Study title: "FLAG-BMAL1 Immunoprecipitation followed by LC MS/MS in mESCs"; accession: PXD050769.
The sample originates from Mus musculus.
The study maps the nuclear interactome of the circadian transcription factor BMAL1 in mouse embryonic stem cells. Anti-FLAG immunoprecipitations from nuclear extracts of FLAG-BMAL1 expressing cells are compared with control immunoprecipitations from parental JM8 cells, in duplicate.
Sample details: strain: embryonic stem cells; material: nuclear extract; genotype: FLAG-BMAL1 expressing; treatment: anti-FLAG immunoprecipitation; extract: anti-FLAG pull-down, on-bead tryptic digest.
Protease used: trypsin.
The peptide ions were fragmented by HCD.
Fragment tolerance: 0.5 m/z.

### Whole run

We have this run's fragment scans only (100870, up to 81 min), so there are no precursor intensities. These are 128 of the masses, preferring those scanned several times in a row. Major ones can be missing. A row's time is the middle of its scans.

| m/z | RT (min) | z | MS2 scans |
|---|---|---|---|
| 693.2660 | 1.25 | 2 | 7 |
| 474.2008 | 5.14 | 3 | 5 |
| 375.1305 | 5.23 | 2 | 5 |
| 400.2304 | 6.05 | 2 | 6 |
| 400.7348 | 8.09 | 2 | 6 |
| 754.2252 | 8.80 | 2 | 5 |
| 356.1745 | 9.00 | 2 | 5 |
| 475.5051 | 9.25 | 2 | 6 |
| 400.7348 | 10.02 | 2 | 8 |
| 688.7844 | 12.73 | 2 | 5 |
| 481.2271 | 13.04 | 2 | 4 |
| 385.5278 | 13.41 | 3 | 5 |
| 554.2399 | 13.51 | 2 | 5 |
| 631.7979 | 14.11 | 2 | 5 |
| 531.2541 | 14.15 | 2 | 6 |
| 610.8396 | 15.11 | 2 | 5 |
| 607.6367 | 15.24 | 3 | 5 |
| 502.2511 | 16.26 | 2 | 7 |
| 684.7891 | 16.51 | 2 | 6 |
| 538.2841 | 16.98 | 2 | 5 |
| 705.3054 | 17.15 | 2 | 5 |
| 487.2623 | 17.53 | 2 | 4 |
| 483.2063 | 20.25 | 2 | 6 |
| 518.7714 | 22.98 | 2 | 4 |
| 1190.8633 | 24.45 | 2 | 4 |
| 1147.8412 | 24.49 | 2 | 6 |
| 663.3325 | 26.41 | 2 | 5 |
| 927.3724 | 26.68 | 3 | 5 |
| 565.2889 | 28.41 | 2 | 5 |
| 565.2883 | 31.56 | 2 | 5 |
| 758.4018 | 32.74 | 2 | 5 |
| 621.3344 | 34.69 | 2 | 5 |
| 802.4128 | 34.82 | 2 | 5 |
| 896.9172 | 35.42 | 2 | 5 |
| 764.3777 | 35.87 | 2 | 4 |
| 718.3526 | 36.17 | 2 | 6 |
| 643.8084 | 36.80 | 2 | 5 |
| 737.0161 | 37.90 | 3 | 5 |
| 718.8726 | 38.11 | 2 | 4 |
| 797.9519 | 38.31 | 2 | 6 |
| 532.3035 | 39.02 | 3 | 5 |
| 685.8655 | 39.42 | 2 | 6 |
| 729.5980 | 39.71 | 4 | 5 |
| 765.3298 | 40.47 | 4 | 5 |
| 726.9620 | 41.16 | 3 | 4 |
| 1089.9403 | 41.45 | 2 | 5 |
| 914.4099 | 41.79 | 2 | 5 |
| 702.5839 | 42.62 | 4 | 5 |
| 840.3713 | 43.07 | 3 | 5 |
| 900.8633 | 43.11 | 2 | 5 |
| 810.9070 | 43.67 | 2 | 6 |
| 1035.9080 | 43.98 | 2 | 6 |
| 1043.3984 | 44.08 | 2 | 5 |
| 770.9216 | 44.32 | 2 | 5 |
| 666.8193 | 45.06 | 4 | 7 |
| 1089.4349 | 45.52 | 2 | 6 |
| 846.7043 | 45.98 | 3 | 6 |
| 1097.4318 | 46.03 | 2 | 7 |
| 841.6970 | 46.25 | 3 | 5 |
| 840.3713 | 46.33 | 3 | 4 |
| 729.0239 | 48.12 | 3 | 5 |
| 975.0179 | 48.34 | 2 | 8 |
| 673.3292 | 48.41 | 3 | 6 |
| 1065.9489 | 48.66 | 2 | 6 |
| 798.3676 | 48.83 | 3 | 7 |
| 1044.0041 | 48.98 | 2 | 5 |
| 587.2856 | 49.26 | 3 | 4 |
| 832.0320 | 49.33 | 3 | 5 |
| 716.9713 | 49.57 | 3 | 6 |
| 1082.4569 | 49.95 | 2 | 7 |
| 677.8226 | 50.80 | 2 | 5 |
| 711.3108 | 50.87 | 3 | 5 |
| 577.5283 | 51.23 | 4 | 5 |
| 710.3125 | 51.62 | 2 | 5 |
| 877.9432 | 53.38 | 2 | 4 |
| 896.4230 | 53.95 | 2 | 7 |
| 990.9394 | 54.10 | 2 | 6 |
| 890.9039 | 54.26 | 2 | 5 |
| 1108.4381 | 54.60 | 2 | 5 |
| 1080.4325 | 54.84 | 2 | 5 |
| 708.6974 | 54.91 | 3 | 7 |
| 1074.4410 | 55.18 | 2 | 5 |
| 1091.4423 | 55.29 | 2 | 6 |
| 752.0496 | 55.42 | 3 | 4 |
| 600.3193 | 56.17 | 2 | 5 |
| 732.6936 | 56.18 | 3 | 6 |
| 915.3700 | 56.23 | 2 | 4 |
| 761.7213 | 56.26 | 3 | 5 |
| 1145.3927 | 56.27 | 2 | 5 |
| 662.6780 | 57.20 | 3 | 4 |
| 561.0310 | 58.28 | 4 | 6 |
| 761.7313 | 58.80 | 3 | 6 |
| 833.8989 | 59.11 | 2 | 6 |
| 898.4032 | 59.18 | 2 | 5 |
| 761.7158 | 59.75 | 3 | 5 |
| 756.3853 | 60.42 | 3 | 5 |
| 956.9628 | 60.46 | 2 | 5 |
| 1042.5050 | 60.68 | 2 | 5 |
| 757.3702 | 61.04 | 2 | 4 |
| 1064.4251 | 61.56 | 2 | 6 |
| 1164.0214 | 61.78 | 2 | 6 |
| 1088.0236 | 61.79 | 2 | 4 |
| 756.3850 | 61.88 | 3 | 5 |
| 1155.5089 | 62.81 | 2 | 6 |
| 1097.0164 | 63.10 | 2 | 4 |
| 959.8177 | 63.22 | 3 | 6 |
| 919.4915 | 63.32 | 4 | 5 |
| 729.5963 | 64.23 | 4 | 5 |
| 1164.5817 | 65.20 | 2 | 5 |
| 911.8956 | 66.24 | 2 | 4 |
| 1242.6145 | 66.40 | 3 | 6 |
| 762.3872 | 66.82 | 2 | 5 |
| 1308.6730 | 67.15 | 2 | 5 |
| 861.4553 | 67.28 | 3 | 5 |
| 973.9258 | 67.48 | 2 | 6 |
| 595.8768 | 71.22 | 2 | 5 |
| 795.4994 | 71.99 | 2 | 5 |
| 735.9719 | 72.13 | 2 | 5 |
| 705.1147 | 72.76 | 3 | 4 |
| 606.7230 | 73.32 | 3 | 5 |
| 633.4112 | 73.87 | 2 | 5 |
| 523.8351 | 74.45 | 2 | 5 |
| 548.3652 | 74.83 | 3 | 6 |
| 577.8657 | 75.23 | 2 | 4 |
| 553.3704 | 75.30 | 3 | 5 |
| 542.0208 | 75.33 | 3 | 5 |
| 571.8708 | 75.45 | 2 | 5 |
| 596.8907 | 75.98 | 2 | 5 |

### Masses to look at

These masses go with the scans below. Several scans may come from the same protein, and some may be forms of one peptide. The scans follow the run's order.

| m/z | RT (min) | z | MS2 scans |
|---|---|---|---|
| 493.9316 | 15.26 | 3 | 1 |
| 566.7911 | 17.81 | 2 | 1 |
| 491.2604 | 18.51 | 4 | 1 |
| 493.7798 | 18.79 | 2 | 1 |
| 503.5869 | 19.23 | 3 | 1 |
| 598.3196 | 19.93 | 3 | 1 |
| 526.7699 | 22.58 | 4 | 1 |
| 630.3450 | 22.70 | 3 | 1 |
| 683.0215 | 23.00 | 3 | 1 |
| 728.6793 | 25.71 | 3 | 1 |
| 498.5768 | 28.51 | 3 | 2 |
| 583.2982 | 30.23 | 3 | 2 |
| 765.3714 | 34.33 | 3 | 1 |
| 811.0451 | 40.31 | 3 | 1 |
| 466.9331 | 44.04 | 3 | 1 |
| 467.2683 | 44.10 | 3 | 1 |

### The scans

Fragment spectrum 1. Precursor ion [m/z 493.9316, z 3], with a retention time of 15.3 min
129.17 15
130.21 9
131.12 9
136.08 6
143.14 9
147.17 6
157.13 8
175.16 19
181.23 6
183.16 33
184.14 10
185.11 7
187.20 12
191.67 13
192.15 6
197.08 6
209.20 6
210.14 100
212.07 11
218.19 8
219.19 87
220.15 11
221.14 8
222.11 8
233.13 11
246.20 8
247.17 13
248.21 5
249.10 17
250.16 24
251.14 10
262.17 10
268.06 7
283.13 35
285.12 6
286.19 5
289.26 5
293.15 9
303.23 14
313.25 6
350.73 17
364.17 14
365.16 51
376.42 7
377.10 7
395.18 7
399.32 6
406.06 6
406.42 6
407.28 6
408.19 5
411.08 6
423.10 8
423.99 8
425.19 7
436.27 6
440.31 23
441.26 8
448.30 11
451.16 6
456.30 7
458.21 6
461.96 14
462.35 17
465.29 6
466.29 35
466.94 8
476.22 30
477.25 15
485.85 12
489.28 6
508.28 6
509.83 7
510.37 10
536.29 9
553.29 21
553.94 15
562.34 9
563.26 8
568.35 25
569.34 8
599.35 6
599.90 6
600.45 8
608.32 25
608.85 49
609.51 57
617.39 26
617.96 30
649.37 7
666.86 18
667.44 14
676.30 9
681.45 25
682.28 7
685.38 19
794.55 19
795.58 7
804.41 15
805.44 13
Annotation: 175.16 is y1, 303.23 is y2, 440.31 is y3, 568.35 is y4, 681.45 is y5, 794.55 is y6, 466.29 is y7++, 509.83 is y8++, 553.29 is y9++, 617.39 is y10++, 666.86 is y11++, 247.17 is b2, 462.35 is b4, 157.13 is y1-H2O, 219.19 is a2, 441.26 is y3 M+1, 569.34 is y4 M+1, 682.28 is y5 M+1, 795.58 is y6 M+1
Top hit: FVQSSHLIQHQR
Assignment confidence: firm, 99%
Lower-ranked matches: none in contention

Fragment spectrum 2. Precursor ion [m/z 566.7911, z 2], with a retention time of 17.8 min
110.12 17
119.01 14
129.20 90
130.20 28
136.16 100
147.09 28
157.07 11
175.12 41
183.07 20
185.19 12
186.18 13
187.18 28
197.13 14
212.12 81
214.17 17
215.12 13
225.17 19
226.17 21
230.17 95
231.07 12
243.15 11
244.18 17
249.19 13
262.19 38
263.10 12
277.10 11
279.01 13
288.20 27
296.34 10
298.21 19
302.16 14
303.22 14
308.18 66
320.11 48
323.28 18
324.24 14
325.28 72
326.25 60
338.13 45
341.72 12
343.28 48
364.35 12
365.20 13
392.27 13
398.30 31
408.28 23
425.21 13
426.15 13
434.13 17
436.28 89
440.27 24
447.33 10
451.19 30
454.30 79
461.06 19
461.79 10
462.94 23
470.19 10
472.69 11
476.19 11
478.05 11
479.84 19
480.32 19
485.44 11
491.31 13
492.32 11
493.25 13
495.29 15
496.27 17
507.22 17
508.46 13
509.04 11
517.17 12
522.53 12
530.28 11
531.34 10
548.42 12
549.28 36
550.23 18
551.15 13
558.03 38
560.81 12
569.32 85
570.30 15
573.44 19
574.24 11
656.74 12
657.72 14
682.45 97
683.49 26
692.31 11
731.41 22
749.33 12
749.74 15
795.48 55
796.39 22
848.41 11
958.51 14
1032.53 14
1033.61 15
Annotation: 303.22 is y2, 440.27 is y3, 569.32 is y4, 682.45 is y5, 341.72 is y5++, 795.48 is y6, 398.30 is y6++, 338.13 is b3, 451.19 is b4, 157.07 is b2-H2O, 320.11 is b3-H2O, 147.09 is a2, 175.12 is y1 or b2, 479.84 is y7++ or b8++, 958.51 is y7 or b8, 558.03 is parent-H2O++, 110.12 is imm(H), 136.16 is imm(Y), 570.30 is y4 M+1, 683.49 is y5 M+1, 796.39 is y6 M+1
Top hit: SSYLIEHQR
Assignment confidence: firm, 98%
Lower-ranked matches: none in contention

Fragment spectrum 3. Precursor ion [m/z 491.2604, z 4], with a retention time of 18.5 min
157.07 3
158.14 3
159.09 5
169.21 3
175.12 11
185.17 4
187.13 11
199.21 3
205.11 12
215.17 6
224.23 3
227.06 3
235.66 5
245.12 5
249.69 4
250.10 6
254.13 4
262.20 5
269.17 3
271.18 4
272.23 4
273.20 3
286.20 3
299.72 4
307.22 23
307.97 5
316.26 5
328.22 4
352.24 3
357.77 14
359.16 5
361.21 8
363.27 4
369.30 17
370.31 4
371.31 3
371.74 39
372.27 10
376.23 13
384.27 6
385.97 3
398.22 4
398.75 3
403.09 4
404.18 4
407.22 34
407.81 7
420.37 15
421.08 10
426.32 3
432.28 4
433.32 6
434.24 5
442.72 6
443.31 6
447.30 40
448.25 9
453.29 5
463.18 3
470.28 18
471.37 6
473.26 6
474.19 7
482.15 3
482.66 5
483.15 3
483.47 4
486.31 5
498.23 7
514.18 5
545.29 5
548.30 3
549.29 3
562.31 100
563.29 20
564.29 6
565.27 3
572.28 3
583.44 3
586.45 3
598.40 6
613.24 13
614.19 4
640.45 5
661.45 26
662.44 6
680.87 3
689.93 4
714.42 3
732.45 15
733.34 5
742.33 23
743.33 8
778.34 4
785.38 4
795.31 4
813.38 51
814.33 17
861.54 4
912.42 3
Annotation: 175.12 is y1, 369.30 is y3, 470.28 is y4, 583.44 is y5, 640.45 is y6, 286.20 is b2, 598.40 is b5, 613.24 is b11++, 661.45 is b12++, 370.31 is y3 M+1, 471.37 is y4 M+1
Top hit: ERPQSPGKQESPGITPPR as its M+1 isotope
Assignment confidence: firm, 99%
Lower-ranked matches: none in contention

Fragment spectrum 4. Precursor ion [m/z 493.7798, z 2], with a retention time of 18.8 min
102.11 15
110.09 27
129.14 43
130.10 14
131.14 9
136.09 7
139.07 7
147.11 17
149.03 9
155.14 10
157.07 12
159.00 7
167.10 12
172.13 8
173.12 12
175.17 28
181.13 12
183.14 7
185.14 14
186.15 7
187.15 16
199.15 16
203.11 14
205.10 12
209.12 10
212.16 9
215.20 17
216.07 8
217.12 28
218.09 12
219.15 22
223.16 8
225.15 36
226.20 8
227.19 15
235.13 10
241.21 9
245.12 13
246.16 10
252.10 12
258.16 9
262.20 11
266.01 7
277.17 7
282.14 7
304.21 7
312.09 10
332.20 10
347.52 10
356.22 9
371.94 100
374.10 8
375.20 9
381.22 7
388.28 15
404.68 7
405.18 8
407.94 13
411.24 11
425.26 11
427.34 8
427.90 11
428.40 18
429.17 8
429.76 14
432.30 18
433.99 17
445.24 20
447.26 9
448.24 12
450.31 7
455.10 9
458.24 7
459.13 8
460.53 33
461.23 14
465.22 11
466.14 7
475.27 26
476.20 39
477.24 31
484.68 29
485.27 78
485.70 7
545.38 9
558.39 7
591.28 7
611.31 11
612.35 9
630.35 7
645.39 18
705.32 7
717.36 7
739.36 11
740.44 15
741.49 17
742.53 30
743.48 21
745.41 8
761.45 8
Annotation: 147.11 is y1, 332.20 is y3, 445.24 is y4, 223.16 is y4++, 558.39 is y5, 645.39 is y6, 742.53 is y7, 371.94 is y7++, 245.12 is b2, 129.14 is y1-H2O, 227.19 is b2-H2O, 102.11 is a1, 217.12 is a2, 484.68 is parent-H2O++
Top hit: EDPSILGKK
Assignment confidence: firm, 99%
Lower-ranked matches: none in contention

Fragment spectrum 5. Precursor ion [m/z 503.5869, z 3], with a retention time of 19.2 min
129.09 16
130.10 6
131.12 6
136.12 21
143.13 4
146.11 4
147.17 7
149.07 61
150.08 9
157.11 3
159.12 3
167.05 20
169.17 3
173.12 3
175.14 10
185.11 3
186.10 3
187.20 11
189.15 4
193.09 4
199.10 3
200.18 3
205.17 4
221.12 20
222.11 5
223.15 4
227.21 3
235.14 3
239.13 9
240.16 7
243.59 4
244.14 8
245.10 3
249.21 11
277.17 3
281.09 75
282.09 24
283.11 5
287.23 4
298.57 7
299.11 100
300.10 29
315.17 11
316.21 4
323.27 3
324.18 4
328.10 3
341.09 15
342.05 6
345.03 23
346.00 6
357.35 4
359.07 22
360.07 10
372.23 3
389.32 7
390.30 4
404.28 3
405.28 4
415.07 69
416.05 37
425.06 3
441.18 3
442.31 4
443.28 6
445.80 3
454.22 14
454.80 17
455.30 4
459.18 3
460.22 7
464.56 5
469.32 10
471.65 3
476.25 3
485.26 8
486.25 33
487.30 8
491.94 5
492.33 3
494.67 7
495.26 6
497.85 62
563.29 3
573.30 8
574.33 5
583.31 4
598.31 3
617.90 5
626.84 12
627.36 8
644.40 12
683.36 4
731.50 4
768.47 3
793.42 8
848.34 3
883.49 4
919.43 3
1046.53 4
Annotation: 175.14 is y1, 486.25 is y4, 573.30 is y5, 644.40 is y6, 731.50 is y7, 626.84 is y11++, 129.09 is b2++, 459.18 is b4, 239.13 is b2-H2O, 497.85 is parent-H2O+++, 136.12 is imm(Y), 487.30 is y4 M+1
Top hit: QQSDRYSASPTLR
Assignment confidence: firm, 99%
Lower-ranked matches: none in contention

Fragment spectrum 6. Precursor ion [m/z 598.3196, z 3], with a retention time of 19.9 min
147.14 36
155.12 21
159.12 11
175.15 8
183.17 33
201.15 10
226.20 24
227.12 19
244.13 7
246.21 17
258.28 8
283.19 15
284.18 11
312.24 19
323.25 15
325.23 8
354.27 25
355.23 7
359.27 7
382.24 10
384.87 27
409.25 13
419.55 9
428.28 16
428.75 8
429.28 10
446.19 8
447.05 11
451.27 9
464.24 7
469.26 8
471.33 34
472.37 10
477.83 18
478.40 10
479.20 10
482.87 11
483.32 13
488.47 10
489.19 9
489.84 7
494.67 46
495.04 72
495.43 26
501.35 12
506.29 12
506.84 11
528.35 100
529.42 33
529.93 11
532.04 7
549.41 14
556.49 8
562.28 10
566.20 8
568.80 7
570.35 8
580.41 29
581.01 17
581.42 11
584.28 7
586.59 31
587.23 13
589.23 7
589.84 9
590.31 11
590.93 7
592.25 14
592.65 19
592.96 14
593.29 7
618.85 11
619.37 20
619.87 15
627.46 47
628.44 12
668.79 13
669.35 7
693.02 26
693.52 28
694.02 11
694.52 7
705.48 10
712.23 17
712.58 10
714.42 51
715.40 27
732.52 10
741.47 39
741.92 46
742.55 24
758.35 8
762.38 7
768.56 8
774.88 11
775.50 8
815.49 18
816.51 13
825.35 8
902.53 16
Annotation: 147.14 is y1, 246.21 is y2, 471.33 is y4, 528.35 is y5, 627.46 is y6, 714.42 is y7, 815.49 is y8, 902.53 is y9, 580.41 is y11++, 693.02 is y13++, 741.47 is y14++, 495.04 is y14+++, 183.17 is b2, 312.24 is b3, 409.25 is b4, 506.29 is b5, 762.38 is b7, 446.19 is b8++, 489.84 is b9++, 584.28 is b11++, 155.12 is a2, 472.37 is y4 M+1, 529.42 is y5 M+1, 628.44 is y6 M+1, 715.40 is y7 M+1
Top hit: (pyro)-QAEPPKKESTSVGPQVK
Assignment confidence: firm, 99%
Lower-ranked matches: none in contention

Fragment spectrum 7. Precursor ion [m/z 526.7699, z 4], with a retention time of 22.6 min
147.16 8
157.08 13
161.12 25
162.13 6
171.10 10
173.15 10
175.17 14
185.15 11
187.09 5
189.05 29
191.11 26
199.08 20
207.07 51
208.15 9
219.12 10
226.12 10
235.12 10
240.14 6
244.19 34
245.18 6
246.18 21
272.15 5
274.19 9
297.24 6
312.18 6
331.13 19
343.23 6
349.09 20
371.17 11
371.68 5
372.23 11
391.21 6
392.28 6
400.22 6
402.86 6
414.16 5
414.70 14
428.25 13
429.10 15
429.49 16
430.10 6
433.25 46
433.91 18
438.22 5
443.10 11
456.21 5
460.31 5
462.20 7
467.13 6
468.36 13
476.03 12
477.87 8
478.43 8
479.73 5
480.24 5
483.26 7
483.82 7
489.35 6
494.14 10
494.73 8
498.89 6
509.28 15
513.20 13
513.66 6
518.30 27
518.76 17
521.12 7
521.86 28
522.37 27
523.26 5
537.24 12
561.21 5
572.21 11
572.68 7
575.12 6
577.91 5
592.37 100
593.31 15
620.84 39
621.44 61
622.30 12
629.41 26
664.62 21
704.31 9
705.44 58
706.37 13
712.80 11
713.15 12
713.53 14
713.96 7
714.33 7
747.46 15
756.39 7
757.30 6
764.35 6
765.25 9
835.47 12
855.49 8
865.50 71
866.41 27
Annotation: 175.17 is y1, 274.19 is y2, 371.17 is y3, 468.36 is y4, 620.84 is y11++, 664.62 is y12++, 713.15 is y13++, 756.39 is y14++, 235.12 is b2, 157.08 is y1-H2O, 391.21 is b4-H2O, 207.07 is a2
Top hit: SFSSSPSPSPTPSPHRPPVR
Assignment confidence: firm, 99%
Lower-ranked matches: none in contention

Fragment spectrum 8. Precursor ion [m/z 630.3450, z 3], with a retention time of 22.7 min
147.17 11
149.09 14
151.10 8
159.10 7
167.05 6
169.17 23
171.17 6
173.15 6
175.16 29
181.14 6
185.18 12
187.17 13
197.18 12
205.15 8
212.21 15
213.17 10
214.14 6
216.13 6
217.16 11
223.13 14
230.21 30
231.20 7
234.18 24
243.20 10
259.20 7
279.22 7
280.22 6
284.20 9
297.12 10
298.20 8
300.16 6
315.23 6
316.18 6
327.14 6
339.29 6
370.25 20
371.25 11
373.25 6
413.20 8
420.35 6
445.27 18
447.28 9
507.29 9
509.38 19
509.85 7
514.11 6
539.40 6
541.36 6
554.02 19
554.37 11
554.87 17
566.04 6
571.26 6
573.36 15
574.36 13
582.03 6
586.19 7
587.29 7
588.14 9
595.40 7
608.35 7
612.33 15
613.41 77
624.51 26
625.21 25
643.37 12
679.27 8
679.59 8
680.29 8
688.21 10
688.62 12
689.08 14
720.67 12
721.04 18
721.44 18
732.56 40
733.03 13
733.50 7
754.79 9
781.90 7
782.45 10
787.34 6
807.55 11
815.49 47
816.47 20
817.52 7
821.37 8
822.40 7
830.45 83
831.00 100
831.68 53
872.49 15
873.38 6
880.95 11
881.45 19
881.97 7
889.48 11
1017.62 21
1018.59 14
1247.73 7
Annotation: 147.17 is y1, 234.18 is y2, 420.35 is y4, 507.29 is y5, 679.27 is y7, 807.55 is y8, 1017.62 is y10, 509.38 is y10++, 1247.73 is y12, 689.08 is y13++, 732.56 is y14++, 781.90 is y15++, 830.45 is y16++, 881.45 is y17++, 230.21 is b2, 327.14 is b3, 872.49 is b8, 216.13 is y2-H2O, 217.16 is y2-NH3, 315.23 is y3-H2O, 316.18 is y3-NH3, 212.21 is b2-H2O, 873.38 is b8 M+1, 1018.59 is y10 M+1
Top hit: KTPVSETEPLKTASSVSK
Assignment confidence: firm, 99%
Lower-ranked matches: none in contention

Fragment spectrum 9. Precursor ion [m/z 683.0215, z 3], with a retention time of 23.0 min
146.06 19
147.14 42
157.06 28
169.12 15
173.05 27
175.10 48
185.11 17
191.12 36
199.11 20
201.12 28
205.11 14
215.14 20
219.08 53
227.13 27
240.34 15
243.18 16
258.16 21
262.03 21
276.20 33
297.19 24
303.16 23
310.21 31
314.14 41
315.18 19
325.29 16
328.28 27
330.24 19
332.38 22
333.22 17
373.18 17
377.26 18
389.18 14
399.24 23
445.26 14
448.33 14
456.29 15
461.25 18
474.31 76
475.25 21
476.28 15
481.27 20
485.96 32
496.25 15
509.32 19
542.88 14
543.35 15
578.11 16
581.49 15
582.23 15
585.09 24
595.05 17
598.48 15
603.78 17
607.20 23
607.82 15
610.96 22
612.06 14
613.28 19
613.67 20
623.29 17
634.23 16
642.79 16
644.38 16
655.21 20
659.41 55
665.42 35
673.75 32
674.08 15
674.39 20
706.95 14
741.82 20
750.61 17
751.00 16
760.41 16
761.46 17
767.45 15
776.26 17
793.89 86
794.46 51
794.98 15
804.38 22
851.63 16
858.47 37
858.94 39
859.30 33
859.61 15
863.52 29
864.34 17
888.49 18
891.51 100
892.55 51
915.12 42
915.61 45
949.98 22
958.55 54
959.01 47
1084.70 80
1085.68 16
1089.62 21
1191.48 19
Annotation: 175.10 is y1, 303.16 is y2, 659.41 is y6, 760.41 is y7, 888.49 is y8, 1084.70 is y10, 542.88 is y10++, 642.79 is y12++, 706.95 is y13++, 750.61 is y14++, 793.89 is y15++, 858.94 is y16++, 915.12 is y17++, 958.55 is y18++, 219.08 is b2, 332.38 is b3, 461.25 is b4, 644.38 is b12++, 201.12 is b2-H2O, 314.14 is b3-H2O, 191.12 is a2, 330.24 is y6++ or y9+++, 1085.68 is y10 M+1
Top hit: MSLESSQAEPVKTPASTKR
Assignment confidence: firm, 99%
Lower-ranked matches: none in contention

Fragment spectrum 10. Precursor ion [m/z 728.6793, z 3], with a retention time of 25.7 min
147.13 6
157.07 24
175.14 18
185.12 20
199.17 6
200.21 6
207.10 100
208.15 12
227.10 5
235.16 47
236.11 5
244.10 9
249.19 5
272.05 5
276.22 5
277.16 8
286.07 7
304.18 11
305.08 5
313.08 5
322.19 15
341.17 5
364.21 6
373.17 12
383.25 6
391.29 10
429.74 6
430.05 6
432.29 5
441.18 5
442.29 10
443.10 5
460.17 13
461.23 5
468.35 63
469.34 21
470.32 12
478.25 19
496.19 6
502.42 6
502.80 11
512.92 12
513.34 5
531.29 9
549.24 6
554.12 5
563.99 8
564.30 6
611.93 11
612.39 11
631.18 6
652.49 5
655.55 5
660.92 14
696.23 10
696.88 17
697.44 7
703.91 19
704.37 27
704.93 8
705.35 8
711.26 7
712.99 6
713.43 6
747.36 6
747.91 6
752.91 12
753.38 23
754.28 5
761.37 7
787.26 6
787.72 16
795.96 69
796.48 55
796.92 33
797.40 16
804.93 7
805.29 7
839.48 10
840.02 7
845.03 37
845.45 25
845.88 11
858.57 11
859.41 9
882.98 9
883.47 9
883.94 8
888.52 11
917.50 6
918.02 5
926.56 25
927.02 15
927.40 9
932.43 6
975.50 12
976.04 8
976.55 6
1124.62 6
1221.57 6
Against scan 7, this peptide measures about 79.97 Da heavier. The peaks in common include that scan's b2, y1 and y4. Moved by the same mass, divided by the ion's charge: that scan's y11++ to 660.92, y12++ to 704.37, y13++ to 752.91, y14++ to 796.48.
Annotation: 175.14 is y1, 468.35 is y4, 761.37 is y6, 858.57 is y7, 612.39 is y10++, 660.92 is y11++, 704.37 is y12++, 752.91 is y13++, 796.48 is y14++, 845.03 is y15++, 888.52 is y16++, 975.50 is y18++, 235.16 is b2, 322.19 is b3, 496.19 is b5, 157.07 is y1-H2O, 839.48 is y16-H3PO4++, 882.98 is y17-H3PO4++, 926.56 is y18-H3PO4++, 304.18 is b3-H2O, 391.29 is b4-H2O, 478.25 is b5-H2O, 207.10 is a2, 696.23 is parent-H3PO4+++, 469.34 is y4 M+1
Top hit: SFSSSPSPSPTPS(ph)PHRPPVR
Assignment confidence: good, 95%
Lower-ranked matches: none in contention

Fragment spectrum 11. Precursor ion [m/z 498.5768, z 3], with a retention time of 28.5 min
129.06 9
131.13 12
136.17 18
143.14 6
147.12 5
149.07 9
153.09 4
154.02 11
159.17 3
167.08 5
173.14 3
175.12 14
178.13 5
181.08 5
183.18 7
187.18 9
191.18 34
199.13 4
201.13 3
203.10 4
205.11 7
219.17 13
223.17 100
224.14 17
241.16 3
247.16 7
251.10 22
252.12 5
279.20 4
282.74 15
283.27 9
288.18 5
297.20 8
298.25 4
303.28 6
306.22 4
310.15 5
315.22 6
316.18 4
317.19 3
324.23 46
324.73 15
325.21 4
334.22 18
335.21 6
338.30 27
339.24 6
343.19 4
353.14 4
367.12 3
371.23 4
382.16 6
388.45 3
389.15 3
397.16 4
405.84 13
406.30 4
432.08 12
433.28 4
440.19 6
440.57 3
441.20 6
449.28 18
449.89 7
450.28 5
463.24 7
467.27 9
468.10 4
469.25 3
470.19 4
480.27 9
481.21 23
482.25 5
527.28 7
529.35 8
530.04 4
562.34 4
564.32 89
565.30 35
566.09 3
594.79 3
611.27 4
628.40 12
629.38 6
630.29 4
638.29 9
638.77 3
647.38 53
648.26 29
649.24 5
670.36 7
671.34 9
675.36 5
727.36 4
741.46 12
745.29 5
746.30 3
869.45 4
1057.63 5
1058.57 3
Annotation: 175.12 is y1, 303.28 is y2, 440.19 is y3, 527.28 is y4, 628.40 is y5, 741.46 is y6, 869.45 is y7, 324.23 is y8+++, 1057.63 is y9, 529.35 is y9++, 638.29 is y11++, 219.17 is b2, 306.22 is b3, 191.18 is a2, 629.38 is y5 M+1, 1058.57 is y9 M+1
Top hit: AFSMSTQLTSHQR
Assignment confidence: good, 90%
Lower-ranked matches: none in contention

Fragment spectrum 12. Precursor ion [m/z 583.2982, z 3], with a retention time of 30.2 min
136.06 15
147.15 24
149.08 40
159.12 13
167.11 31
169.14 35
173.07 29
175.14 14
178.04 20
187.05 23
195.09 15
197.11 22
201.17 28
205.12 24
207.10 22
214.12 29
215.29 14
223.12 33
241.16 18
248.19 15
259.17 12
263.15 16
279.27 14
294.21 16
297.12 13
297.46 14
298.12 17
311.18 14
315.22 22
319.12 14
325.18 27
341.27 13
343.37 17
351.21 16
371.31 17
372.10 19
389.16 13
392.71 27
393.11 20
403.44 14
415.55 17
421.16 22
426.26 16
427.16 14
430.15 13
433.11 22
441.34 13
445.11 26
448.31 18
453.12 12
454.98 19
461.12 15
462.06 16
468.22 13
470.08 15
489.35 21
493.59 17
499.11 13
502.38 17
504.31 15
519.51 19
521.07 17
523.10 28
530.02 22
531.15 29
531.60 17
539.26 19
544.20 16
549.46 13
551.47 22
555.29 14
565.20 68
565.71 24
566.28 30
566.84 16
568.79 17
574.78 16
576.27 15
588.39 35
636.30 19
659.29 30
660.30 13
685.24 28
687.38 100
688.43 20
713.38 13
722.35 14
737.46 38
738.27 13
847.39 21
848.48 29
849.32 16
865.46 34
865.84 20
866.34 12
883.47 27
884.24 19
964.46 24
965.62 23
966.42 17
Annotation: 147.15 is y1, 448.31 is y4, 636.30 is y6, 737.46 is y7, 865.46 is y8, 964.46 is y9, 531.60 is y10++, 588.39 is b5, 687.38 is b6, 883.47 is b8, 325.18 is b2-H2O, 315.22 is a2, 159.12 is imm(W), 688.43 is b6 M+1, 738.27 is y7 M+1
Top hit: WRGGMVPVQTSTETAK
Assignment confidence: firm, 99%
Lower-ranked matches: none in contention

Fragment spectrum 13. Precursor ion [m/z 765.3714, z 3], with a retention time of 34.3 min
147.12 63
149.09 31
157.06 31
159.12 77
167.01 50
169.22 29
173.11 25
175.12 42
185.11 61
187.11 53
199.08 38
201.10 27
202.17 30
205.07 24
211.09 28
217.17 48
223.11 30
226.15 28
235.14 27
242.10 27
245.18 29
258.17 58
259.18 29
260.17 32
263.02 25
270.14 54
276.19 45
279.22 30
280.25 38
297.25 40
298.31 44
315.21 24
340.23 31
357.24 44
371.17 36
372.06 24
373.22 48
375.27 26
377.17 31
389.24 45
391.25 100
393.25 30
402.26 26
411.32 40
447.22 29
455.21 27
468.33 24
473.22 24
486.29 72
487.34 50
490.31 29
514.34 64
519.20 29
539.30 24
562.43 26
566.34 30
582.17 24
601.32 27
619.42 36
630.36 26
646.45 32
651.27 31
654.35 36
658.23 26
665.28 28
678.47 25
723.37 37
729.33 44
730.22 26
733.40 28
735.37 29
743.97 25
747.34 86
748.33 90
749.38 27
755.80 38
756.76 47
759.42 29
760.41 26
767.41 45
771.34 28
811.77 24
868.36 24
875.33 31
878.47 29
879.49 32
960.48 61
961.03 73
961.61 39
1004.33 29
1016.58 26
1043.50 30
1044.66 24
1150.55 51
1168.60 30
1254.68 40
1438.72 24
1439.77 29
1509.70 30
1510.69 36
Annotation: 147.12 is y1, 391.25 is y3, 519.20 is y4, 878.47 is y7, 490.31 is y8++, 1150.55 is y10, 1438.72 is y12, 1509.70 is y13, 755.80 is y13++, 811.77 is y14++, 868.36 is y15++, 960.48 is y17++, 1004.33 is y18++, 159.12 is b2, 375.27 is b4, 1016.58 is b10, 601.32 is b12++, 658.23 is b13++, 276.19 is y2-H2O, 373.22 is y3-H2O, 630.36 is y5-H2O, 260.17 is a3
Top hit: ASESPSLIAC(cam)QGNTTEEKPFK
Assignment confidence: firm, 99%
Lower-ranked matches: none in contention

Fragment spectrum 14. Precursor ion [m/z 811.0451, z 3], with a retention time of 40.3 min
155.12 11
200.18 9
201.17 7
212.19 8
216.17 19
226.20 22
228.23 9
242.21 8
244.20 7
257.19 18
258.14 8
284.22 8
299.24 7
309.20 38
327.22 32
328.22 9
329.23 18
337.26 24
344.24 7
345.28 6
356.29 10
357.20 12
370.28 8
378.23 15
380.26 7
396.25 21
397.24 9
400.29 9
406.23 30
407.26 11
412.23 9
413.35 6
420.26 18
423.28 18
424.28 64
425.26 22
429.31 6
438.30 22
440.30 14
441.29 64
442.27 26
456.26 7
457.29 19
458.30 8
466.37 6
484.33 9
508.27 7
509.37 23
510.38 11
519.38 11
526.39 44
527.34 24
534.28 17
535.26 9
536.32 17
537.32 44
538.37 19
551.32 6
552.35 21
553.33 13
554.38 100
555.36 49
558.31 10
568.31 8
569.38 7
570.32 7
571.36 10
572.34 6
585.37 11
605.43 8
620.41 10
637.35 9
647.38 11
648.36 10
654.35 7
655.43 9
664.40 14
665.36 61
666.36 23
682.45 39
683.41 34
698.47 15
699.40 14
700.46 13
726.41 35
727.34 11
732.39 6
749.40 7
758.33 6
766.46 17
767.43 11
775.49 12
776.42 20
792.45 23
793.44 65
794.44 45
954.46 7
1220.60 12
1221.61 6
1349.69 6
Annotation: 244.20 is y2, 605.43 is y5, 1220.60 is y12, 1349.69 is y13, 329.23 is b3, 400.29 is b4, 457.29 is b5, 558.31 is b6, 655.43 is b7, 726.41 is b8, 412.23 is b9++, 954.46 is b10, 226.20 is y2-H2O, 456.26 is y4-H2O, 637.35 is b7-H2O, 429.31 is a5, 458.30 is b5 M+1, 727.34 is b8 M+1, 1221.61 is y12 M+1
Top hit: GRDAGTPAPMQEGN(deam)GTTAIMETPK
Assignment confidence: fair, 80%
Lower-ranked matches: none in contention

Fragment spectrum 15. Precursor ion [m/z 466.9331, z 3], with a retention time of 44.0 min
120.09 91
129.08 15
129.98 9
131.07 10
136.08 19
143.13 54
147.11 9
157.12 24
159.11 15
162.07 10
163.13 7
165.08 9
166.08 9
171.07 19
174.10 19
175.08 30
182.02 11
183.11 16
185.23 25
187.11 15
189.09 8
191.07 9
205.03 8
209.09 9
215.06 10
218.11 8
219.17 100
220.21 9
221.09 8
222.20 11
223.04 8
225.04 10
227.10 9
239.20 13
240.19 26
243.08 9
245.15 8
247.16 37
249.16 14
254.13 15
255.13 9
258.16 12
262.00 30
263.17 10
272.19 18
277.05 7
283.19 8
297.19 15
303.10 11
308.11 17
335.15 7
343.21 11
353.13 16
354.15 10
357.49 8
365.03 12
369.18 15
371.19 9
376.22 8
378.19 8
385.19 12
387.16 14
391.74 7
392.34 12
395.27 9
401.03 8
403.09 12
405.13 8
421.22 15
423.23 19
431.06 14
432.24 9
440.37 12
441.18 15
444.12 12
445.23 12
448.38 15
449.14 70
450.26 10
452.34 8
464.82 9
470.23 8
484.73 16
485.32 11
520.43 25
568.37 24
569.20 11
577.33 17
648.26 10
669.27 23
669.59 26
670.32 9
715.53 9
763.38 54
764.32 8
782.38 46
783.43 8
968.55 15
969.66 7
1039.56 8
Annotation: 175.08 is y1, 303.10 is y2, 440.37 is y3, 568.37 is y4, 669.27 is y5, 335.15 is y5++, 782.38 is y6, 391.74 is y6++, 441.18 is y7++, 968.55 is y8, 484.73 is y8++, 1039.56 is y9, 520.43 is y9++, 247.16 is b2, 157.12 is y1-H2O, 423.23 is y3-NH3, 219.17 is a2, 120.09 is imm(F), 569.20 is y4 M+1, 783.43 is y6 M+1, 969.66 is y8 M+1
Top hit: FVLASVLTQHQR
Assignment confidence: firm, 99%
Lower-ranked matches: none in contention

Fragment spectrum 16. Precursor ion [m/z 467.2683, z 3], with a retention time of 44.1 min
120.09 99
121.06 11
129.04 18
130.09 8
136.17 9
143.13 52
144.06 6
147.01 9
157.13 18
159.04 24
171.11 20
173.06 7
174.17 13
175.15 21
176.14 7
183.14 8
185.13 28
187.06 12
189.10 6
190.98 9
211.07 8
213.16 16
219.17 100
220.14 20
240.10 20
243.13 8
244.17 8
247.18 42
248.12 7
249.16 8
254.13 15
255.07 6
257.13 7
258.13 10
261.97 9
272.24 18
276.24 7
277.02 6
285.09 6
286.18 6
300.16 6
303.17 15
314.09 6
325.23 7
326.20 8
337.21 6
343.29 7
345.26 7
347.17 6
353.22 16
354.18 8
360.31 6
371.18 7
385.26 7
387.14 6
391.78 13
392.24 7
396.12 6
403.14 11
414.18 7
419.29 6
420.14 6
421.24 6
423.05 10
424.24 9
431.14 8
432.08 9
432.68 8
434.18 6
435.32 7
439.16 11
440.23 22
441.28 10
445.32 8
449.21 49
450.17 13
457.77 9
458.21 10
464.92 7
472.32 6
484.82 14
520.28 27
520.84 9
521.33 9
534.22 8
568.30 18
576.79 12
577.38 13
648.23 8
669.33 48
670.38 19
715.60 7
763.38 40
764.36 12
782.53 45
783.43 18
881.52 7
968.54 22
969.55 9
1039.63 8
Annotation: 175.15 is y1, 303.17 is y2, 440.23 is y3, 568.30 is y4, 669.33 is y5, 782.53 is y6, 391.78 is y6++, 881.52 is y7, 968.54 is y8, 484.82 is y8++, 1039.63 is y9, 520.28 is y9++, 576.79 is y10++, 247.18 is b2, 360.31 is b3, 157.13 is y1-H2O, 286.18 is y2-NH3, 300.16 is b6-H2O++, 219.17 is a2, 120.09 is imm(F), 670.38 is y5 M+1, 783.43 is y6 M+1, 969.55 is y8 M+1
Top hit: FVLASVLTQHQR as its M+1 isotope
Assignment confidence: firm, 99%
Lower-ranked matches: none in contention

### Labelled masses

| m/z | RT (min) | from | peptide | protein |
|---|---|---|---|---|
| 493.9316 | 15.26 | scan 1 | FVQSSHLIQHQR | Zfp7 |
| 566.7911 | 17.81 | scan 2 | SSYLIEHQR | Zfp7 |
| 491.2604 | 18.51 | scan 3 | ERPQSPGKQESPGITPPR as its M+1 isotope | Mki67 |
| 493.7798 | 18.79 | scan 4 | EDPSILGKK | Mki67 |
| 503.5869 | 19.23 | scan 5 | QQSDRYSASPTLR | Mki67 |
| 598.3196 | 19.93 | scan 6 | (pyro)-QAEPPKKESTSVGPQVK | Zc3h18 |
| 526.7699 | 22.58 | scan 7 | SFSSSPSPSPTPSPHRPPVR | Zc3h18 |
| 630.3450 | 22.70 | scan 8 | KTPVSETEPLKTASSVSK | Mki67 |
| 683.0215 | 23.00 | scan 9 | MSLESSQAEPVKTPASTKR | Mki67 |
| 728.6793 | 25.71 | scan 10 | SFSSSPSPSPTPS(ph)PHRPPVR | Zc3h18 |
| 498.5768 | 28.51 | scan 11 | AFSMSTQLTSHQR | Zfp7 |
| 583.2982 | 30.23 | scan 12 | WRGGMVPVQTSTETAK | Mki67 |
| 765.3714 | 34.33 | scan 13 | ASESPSLIAC(cam)QGNTTEEKPFK | Zfp7 |
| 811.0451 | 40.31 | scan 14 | GRDAGTPAPMQEGN(deam)GTTAIMETPK (uncertain) | Mki67, if the peptide is right |
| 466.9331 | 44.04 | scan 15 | FVLASVLTQHQR | Zfp7 |
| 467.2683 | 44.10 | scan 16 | FVLASVLTQHQR as its M+1 isotope | Zfp7 |

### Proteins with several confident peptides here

- Scans 1, 2, 11, 13, 15 and 16: 5 peptides of Zinc finger protein 7 (Zfp7, Q3TFZ4). These scans cover residues 257-268, 393-413, 477-488, 532-544 and 592-600 of its 685 residues.
- Scans 3, 4, 5, 8, 9 and 12: 6 peptides of Proliferation marker protein Ki-67 (Mki67, E9PVX6). These scans cover residues 298-313, 513-530, 759-771, 796-813, 1351-1369 and 1382-1390 of its 3177 residues. Scan 14 may belong here too.
- Scans 6, 7 and 10: 2 peptides of Zinc finger CCCH domain-containing protein 18 (Zc3h18, Q0P678). These scans cover residues 490-506 and 597-616 of its 948 residues.